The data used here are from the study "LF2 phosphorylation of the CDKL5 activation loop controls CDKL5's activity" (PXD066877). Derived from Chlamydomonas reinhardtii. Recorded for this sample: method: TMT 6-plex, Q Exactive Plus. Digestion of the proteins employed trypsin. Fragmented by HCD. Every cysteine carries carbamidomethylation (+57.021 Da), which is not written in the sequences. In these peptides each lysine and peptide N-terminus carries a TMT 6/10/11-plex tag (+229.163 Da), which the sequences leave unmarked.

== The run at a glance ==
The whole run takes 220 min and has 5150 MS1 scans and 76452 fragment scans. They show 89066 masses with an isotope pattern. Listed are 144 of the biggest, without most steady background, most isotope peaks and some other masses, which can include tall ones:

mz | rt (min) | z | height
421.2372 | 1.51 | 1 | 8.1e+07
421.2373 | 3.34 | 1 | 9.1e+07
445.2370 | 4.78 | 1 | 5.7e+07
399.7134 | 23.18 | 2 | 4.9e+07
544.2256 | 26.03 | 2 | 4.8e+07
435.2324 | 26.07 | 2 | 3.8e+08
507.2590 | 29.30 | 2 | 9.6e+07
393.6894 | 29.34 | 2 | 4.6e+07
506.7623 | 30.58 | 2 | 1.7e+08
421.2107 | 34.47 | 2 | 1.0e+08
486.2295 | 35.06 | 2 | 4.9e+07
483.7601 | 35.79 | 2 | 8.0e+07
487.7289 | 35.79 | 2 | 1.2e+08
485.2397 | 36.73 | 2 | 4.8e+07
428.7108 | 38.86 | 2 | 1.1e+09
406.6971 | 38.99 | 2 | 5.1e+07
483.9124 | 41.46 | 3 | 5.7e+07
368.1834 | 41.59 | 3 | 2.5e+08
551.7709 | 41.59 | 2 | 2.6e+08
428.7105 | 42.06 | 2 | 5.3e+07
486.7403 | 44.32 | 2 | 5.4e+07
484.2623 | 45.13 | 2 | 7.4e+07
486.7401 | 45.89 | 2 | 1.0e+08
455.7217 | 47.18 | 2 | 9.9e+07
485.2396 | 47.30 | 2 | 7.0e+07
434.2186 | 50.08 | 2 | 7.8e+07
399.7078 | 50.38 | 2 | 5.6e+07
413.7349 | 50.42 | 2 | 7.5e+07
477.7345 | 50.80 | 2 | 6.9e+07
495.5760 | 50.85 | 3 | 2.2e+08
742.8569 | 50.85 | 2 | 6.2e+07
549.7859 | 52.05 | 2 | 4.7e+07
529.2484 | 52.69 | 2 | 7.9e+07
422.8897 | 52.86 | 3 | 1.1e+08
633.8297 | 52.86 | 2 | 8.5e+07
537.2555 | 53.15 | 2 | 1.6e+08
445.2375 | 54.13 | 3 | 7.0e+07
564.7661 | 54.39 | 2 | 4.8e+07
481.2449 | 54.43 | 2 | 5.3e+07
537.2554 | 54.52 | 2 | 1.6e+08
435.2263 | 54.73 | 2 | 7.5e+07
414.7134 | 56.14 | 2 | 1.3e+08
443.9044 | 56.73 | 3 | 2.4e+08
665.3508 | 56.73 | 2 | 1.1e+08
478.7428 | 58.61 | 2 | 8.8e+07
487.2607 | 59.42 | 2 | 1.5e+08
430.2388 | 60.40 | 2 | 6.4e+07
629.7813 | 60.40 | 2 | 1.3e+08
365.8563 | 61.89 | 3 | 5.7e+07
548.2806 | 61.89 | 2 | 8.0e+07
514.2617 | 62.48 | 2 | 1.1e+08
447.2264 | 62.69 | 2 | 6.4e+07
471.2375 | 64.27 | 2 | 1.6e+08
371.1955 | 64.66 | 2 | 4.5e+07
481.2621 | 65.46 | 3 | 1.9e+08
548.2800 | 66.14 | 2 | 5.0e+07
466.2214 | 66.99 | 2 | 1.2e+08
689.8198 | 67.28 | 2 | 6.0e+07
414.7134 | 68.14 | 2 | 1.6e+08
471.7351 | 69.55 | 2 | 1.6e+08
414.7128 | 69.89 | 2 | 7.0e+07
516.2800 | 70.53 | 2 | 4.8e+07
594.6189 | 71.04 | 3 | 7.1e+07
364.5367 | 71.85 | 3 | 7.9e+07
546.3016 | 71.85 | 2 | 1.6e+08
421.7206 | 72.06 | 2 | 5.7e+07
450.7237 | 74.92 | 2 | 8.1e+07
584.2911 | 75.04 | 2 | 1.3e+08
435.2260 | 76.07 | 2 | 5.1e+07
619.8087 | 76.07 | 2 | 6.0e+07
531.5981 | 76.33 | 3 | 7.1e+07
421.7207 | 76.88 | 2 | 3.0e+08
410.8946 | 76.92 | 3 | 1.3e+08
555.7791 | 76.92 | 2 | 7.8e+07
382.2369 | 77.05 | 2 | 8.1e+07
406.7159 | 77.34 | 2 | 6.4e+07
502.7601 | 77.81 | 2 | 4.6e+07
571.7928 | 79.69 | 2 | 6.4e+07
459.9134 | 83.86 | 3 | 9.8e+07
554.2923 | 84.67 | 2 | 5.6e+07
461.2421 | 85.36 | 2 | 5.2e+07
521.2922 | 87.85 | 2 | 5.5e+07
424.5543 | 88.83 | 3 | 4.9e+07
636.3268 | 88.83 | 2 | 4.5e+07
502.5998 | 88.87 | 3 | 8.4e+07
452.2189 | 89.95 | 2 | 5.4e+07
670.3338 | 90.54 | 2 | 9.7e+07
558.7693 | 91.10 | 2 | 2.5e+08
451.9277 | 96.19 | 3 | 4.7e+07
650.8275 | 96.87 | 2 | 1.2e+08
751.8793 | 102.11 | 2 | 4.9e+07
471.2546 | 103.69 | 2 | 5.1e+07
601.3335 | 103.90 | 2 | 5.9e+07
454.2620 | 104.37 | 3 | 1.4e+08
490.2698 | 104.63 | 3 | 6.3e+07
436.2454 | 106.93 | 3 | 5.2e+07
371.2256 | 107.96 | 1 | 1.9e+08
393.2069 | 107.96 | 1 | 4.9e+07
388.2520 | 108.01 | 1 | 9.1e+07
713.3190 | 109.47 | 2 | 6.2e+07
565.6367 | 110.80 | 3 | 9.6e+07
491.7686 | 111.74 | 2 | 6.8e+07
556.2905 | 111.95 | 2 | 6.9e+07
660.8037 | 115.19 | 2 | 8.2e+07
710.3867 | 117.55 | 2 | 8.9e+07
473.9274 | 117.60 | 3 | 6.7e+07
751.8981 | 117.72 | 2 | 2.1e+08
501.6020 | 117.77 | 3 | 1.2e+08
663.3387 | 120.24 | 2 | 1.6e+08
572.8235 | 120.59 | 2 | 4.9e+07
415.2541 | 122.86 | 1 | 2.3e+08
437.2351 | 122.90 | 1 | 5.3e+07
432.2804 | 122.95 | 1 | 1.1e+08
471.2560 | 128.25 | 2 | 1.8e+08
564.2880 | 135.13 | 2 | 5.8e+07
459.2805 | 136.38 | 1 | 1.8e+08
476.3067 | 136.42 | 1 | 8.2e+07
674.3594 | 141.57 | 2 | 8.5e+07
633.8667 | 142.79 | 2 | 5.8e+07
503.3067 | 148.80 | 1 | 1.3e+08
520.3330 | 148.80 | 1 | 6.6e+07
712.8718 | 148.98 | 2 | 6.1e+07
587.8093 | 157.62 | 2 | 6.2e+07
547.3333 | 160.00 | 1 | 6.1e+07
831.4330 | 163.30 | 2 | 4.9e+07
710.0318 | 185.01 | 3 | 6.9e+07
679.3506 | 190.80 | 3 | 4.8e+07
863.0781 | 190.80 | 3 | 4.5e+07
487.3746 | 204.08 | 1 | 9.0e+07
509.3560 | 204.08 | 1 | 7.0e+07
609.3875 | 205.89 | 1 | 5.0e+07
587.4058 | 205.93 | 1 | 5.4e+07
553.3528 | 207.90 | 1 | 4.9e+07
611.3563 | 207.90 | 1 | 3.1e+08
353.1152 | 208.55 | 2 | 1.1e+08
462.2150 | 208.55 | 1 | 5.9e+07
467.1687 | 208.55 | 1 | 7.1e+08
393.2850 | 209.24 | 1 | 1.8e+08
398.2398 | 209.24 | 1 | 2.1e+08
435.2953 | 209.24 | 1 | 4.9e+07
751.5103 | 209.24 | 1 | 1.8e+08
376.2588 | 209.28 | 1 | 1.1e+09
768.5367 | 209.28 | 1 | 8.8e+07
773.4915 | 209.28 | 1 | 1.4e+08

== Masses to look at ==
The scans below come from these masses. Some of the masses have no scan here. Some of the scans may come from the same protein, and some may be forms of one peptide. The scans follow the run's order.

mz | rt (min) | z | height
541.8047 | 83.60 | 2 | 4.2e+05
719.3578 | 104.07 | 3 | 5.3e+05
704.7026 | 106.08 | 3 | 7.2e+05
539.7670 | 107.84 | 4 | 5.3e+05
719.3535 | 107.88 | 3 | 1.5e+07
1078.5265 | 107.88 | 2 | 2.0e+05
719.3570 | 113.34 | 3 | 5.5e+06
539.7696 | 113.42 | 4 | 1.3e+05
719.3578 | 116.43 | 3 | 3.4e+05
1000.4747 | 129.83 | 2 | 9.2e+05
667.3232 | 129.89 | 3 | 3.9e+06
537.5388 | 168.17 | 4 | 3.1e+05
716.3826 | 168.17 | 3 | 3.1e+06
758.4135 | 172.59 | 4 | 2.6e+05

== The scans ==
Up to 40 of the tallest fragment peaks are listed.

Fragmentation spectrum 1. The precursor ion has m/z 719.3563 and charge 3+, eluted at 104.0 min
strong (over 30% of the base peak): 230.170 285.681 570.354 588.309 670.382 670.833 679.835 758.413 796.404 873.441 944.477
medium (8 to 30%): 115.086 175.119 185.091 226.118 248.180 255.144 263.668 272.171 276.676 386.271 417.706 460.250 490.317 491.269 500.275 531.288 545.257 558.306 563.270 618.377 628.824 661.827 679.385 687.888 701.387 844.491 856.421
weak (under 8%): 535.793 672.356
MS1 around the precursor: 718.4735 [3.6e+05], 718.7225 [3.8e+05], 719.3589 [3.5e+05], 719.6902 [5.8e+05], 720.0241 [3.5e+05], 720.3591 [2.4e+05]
Match: RTT[+79.9663]PSSTTAADGLGATSPR
Match confidence: 85%
Also possible: RT[+79.9663]TPSSTTAADGLGATSPR (prob. 10%)
Localization is not certain.
Peak identities (top candidate): 175.119 y1; 185.091 internal PS; 230.170 intact tag; 255.144 y2-17; 272.171 y2; 285.681 b3-98(2+); 386.271 b1; 417.706 b5-18(2+); 460.250 y4; 531.288 y5; 545.257 internal PSSTTA; 570.354 b3-98; 588.309 y6; 701.387 y7; 758.413 y8; 856.421 y9-17; 873.441 y9; 944.477 y10

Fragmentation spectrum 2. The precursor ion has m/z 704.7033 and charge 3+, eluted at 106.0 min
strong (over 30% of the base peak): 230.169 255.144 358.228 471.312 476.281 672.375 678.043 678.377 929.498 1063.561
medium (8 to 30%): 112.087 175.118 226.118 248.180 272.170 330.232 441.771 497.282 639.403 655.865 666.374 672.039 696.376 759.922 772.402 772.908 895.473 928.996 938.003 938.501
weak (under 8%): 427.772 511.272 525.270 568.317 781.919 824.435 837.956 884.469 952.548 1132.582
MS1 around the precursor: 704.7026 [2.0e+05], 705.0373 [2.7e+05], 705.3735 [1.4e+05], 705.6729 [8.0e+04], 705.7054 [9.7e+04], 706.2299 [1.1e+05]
Match: QLPASRS[+79.9663]PAAQQAPQPR
Match confidence: 99%
Also possible: nothing close
Peak identities: 112.087 Imm-R-17; 175.118 y1; 226.118 internal PQ; 230.169 intact tag; 255.144 y2-17; 272.170 y2; 330.232 a1; 358.228 b1; 441.771 b6(2+); 471.312 b2; 476.281 b7-98(2+); 497.282 y4; 525.270 b7(2+); 568.317 y5; 639.403 b4; 672.039 prec-98(3+); 696.376 y6; 772.402 y15-98(2+); 772.908 y15-98(2+) M+1; 824.435 y7; 895.473 y8; 1063.561 y10; 1132.582 y11-98

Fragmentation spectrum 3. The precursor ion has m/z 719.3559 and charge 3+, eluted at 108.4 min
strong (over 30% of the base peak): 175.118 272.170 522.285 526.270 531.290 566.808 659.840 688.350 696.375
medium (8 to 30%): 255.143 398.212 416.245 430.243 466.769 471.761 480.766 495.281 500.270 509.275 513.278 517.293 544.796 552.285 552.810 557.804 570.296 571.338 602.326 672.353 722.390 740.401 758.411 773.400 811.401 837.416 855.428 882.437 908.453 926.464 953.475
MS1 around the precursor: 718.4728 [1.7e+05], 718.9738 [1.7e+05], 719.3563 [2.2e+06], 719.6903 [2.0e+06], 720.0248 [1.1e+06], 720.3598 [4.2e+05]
Match: RTTPSSTTAADGLGATS[+79.9663]PR
Match confidence: 95%
Also possible: nothing close
Peak identities: 175.118 y1; 255.143 y2-17; 272.170 y2; 430.243 b6(2+); 471.761 b7-18(2+); 480.766 b7(2+); 513.278 y5-98; 522.285 b8-18(2+); 531.290 b8(2+); 557.804 b9-18(2+); 566.808 b9(2+); 570.296 y6-98; 571.338 b3-17; 602.326 b10(2+); 659.840 b11(2+); 688.350 b12(2+); 740.401 y8-98; 773.400 b14(2+); 855.428 y9-98; 926.464 y10-98

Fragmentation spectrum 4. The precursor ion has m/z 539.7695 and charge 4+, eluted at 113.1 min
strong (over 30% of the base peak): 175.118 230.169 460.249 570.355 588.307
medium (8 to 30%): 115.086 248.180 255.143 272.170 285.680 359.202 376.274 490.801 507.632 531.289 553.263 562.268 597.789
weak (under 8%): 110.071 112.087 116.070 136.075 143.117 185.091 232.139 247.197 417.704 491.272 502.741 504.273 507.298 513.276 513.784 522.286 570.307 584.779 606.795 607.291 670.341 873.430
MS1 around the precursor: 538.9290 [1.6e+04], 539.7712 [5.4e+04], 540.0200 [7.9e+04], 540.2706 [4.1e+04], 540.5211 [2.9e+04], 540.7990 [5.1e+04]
The same neutral mass as scan 1, in a different charge state, but 9 min later. Recurring here: that scan's y1, y2, y4, y5, y6 and y9.
Match: RTT[+79.9663]PSSTTAADGLGATSPR
Match confidence: 75%
Also possible: RT[+79.9663]TPSSTTAADGLGATSPR (prob. 15%)
Localization is not certain.
Peak identities (top candidate): 112.087 Imm-R-17; 175.118 y1; 185.091 internal PS; 230.169 intact tag; 255.143 y2-17; 272.170 y2; 285.680 b3-98(2+); 359.202 y3; 417.704 b5-18(2+); 460.249 y4; 513.276 y5-18; 522.286 b8-98(2+); 531.289 y5; 562.268 b8-18(2+); 570.355 b3-98; 588.307 y6; 597.789 b9-18(2+); 606.795 b9(2+); 873.430 y9

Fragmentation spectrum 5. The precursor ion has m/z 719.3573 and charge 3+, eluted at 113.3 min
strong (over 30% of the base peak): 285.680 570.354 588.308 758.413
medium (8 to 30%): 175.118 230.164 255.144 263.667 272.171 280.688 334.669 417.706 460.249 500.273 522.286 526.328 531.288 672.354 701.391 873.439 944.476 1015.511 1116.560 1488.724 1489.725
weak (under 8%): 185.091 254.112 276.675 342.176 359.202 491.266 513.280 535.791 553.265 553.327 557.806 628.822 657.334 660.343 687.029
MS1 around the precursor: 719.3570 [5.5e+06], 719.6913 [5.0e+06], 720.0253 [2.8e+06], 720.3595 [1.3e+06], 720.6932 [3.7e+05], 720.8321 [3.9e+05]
Same precursor as scan 1, but 9 min later. The peaks in common include that scan's y2, y4, y5, y6, y7, y8, y9 and y10.
Match: RTT[+79.9663]PSSTTAADGLGATSPR
Match confidence: 90%
Also possible: RT[+79.9663]TPSSTTAADGLGATSPR (prob. 10%)
Localization is not certain.
Peak identities (top candidate): 175.118 y1; 185.091 internal PS; 255.144 y2-17; 272.171 y2; 285.680 b3-98(2+); 334.669 b3(2+); 342.176 y3-17; 359.202 y3; 417.706 b5-18(2+); 460.249 y4; 513.280 y5-18; 522.286 b8-98(2+); 531.288 y5; 557.806 b9-98(2+); 570.354 b3-98; 588.308 y6; 701.391 y7; 758.413 y8; 873.439 y9; 944.476 y10; 1015.511 y11; 1116.560 y12; 1488.724 y16; 1489.725 y16 M+1

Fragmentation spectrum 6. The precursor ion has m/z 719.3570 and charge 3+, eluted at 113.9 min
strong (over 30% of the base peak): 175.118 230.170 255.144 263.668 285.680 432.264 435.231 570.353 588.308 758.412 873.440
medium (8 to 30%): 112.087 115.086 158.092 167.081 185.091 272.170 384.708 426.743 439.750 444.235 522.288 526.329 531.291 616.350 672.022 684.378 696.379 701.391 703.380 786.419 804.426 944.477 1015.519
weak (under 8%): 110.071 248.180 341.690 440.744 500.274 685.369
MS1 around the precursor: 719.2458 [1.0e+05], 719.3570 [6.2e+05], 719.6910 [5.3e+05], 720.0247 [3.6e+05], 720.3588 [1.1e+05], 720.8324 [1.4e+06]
The same precursor as scan 5. Shared peaks include scan 5's y2, y5, y6, y7, y8, y9, y10 and y11.
Match: RTT[+79.9663]PSSTTAADGLGATSPR
Match confidence: 85%
Also possible: RT[+79.9663]TPSSTTAADGLGATSPR (prob. 10%)
Localization is not certain.
Peak identities (top candidate): 112.087 Imm-R-17; 158.092 y1-17; 167.081 internal PS-18; 175.118 y1; 185.091 internal PS; 230.170 intact tag; 255.144 y2-17; 272.170 y2; 285.680 b3-98(2+); 522.288 b8-98(2+); 531.291 y5; 570.353 b3-98; 588.308 y6; 701.391 y7; 758.412 y8; 873.440 y9; 944.477 y10; 1015.519 y11

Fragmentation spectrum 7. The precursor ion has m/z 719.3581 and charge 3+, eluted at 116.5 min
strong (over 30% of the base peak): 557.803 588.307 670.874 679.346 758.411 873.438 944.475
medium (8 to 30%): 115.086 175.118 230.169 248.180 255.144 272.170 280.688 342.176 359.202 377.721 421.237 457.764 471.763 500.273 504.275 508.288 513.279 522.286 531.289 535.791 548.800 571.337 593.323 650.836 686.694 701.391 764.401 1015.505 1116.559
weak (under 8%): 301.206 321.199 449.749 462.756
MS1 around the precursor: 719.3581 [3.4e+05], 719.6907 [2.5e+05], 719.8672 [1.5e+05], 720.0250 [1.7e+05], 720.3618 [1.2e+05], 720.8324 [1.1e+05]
The same precursor as scan 5, but 3 min later. A modification may sit on another residue here, which would move the fragments between the two sites. The peaks in common include scan 5's y5, y6, y7, y8, y9, y10, y11 and y12.
Match: RTTPS[+79.9663]STTAADGLGATSPR
Match confidence: 75%
Also possible: RTT[+79.9663]PSSTTAADGLGATSPR (prob. 15%); RTTPSS[+79.9663]TTAADGLGATSPR (prob. 5%)
Localization is not certain.
Peak identities (top candidate): 175.118 y1; 230.169 intact tag; 255.144 y2-17; 272.170 y2; 342.176 y3-17; 359.202 y3; 377.721 b5-98(2+); 421.237 b6-98(2+); 471.763 b7-98(2+); 513.279 y5-18; 522.286 b8-98(2+); 531.289 y5; 557.803 b9-98(2+); 571.337 b3-17; 588.307 y6; 593.323 b10-98(2+); 650.836 b11-98(2+); 679.346 b12-98(2+); 686.694 prec-98(3+); 701.391 y7; 758.411 y8; 764.401 b14-98(2+); 873.438 y9; 944.475 y10; 1015.505 y11; 1116.559 y12

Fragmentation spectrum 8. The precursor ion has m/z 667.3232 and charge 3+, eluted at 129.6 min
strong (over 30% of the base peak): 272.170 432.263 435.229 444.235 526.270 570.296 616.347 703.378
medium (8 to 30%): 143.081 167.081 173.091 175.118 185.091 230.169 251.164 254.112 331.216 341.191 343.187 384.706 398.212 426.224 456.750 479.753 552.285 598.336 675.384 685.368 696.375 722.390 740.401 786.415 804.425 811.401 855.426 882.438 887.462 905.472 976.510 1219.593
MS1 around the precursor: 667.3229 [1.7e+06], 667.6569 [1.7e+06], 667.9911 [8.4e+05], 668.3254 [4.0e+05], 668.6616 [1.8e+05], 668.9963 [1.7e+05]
Match: TTPSSTTAADGLGATS[+79.9663]PR
Match confidence: 98%
Also possible: nothing close
Peak identities: 143.081 internal AA; 167.081 internal PS-18; 173.091 internal TA; 175.118 y1; 185.091 internal PS; 230.169 intact tag; 272.170 y2; 331.216 b1; 341.191 y3-98; 432.263 b2; 570.296 y6-98; 598.336 b4-18; 616.347 b4; 675.384 a5; 685.368 b5-18; 703.378 b5; 740.401 y8-98; 786.415 b6-18; 804.425 b6; 855.426 y9-98; 887.462 b7-18; 905.472 b7; 976.510 b8; 1219.593 b11

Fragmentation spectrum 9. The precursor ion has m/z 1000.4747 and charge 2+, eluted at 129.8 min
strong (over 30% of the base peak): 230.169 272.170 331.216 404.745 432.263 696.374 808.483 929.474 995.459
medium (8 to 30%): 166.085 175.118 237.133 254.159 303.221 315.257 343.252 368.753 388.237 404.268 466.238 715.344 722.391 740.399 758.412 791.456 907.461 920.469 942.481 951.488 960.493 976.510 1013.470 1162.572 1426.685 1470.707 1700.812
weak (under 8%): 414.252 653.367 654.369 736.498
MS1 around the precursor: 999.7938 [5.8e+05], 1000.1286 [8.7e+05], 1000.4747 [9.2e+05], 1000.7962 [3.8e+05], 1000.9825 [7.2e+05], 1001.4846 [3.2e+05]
Same neutral mass as scan 8, at another charge and at about the same time. The peaks in common include scan 8's b1, b2, b8, y1 and y2.
Match: TTPSSTTAADGLGATS[+79.9663]PR
Match confidence: 85%
Also possible: nothing close
Peak identities: 175.118 y1; 230.169 intact tag; 254.159 y2-18; 272.170 y2; 303.221 a1; 331.216 b1; 404.268 a2; 414.252 b2-18; 432.263 b2; 740.399 y8-98; 951.488 prec-98(2+); 976.510 b8; 1162.572 b10; 1470.707 y16-98

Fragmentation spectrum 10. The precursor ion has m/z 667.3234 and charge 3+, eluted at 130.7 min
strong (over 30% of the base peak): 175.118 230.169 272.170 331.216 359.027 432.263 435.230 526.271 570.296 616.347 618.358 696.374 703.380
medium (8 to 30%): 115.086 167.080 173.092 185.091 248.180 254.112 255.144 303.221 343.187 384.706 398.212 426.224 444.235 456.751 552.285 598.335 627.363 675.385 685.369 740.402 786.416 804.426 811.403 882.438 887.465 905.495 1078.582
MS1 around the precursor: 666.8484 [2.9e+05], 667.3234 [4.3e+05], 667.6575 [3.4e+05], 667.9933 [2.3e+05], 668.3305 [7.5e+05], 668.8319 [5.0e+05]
Same precursor as scan 8. Shared peaks include scan 8's b1, b2, b4, b5, b6, y1 and y2.
Match: TTPSSTTAADGLGATS[+79.9663]PR
Match confidence: 90%
Also possible: TTPSSTTAADGLGAT[+79.9663]SPR (prob. 10%)
Localization is not certain.
Peak identities (top candidate): 167.080 internal PS-18; 173.092 internal TA; 175.118 y1; 185.091 internal PS; 230.169 intact tag; 255.144 y2-17; 272.170 y2; 303.221 a1; 331.216 b1; 432.263 b2; 570.296 y6-98; 598.335 b4-18; 616.347 b4; 675.385 a5; 685.369 b5-18; 703.380 b5; 740.402 y8-98; 786.416 b6-18; 804.426 b6; 887.465 b7-18

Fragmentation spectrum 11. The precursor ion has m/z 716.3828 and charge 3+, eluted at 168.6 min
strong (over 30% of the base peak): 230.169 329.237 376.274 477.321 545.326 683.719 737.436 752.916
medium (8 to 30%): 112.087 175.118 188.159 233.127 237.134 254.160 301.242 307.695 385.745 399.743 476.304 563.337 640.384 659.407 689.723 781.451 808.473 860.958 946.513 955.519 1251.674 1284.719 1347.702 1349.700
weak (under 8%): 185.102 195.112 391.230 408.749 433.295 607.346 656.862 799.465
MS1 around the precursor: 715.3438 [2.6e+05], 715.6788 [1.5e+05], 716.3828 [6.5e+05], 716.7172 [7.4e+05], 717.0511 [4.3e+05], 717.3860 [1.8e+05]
Match: VFS[+79.9663]PRPSTSAAPYTK
Match confidence: 95%
Also possible: nothing close
Peak identities: 112.087 Imm-R-17; 230.169 intact tag; 254.160 internal PR; 301.242 a1; 329.237 b1; 376.274 y1; 399.743 b5-98(2+); 476.304 b2; 477.321 y2; 545.326 b3-98; 640.384 y3; 656.862 b11-98(2+); 683.719 prec-98(3+); 737.436 y4; 752.916 y12(2+); 808.473 y5; 860.958 y14-98(2+); 1251.674 y10

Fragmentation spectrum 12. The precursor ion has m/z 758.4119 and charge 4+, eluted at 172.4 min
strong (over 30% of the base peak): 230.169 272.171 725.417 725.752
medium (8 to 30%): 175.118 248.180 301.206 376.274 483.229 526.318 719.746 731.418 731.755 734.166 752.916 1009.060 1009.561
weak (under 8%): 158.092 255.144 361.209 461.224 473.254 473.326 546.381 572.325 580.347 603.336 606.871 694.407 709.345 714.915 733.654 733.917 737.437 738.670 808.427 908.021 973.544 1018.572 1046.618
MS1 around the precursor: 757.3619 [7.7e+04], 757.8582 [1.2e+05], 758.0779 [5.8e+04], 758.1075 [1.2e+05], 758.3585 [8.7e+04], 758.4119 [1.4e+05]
Relative to scan 11, this peptide measures about 883.49 Da heavier. Recurring here: scan 11's y1, y4 and y12(2+).
Match: QDVPSKVFS[+79.9663]PRPSTSAAPYTK
Match confidence: 80%
Also possible: nothing close
Peak identities: 230.169 intact tag; 376.274 y1; 473.254 b2; 572.325 b3; 606.871 b7(2+); 714.915 b9-98(2+); 733.917 prec-98(4+); 734.166 prec-98(4+) M+1; 737.437 y4; 752.916 y12(2+)

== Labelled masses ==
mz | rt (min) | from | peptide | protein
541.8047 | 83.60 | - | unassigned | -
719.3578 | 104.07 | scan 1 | RTT[+79.9663]PSSTTAADGLGATSPR (site uncertain) | Uncharacterized protein (A0A2K3D742)
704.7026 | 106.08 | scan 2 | QLPASRS[+79.9663]PAAQQAPQPR | Uncharacterized protein (A0A2K3D742)
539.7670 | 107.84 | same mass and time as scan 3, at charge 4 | RTTPSSTTAADGLGATS[+79.9663]PR | Uncharacterized protein (A0A2K3D742)
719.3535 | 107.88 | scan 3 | RTTPSSTTAADGLGATS[+79.9663]PR | Uncharacterized protein (A0A2K3D742)
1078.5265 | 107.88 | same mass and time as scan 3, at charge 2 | RTTPSSTTAADGLGATS[+79.9663]PR | Uncharacterized protein (A0A2K3D742)
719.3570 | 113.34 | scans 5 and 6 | RTT[+79.9663]PSSTTAADGLGATSPR (site uncertain) | Uncharacterized protein (A0A2K3D742)
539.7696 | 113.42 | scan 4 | RTT[+79.9663]PSSTTAADGLGATSPR (site uncertain) | Uncharacterized protein (A0A2K3D742)
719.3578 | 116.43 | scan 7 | RTTPS[+79.9663]STTAADGLGATSPR (site uncertain) | Uncharacterized protein (A0A2K3D742)
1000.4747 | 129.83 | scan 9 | TTPSSTTAADGLGATS[+79.9663]PR | Uncharacterized protein (A0A2K3D742)
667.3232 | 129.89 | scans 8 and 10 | TTPSSTTAADGLGATS[+79.9663]PR | Uncharacterized protein (A0A2K3D742)
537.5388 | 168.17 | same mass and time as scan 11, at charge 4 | VFS[+79.9663]PRPSTSAAPYTK | Uncharacterized protein (A0A2K3D742)
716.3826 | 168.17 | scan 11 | VFS[+79.9663]PRPSTSAAPYTK | Uncharacterized protein (A0A2K3D742)
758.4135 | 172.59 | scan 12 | QDVPSKVFS[+79.9663]PRPSTSAAPYTK (uncertain) | Uncharacterized protein (A0A2K3D742), if the peptide is right

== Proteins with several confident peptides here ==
- Scans 1, 2, 3, 4, 5, 6, 7, 8, 9, 10 and 11: 4 peptides of Uncharacterized protein (CHLRE_12g555378v5, A0A2K3D742). These scans cover residues 321-337, 545-563 and 612-626 of its 958 residues. Scan 12 may belong here too.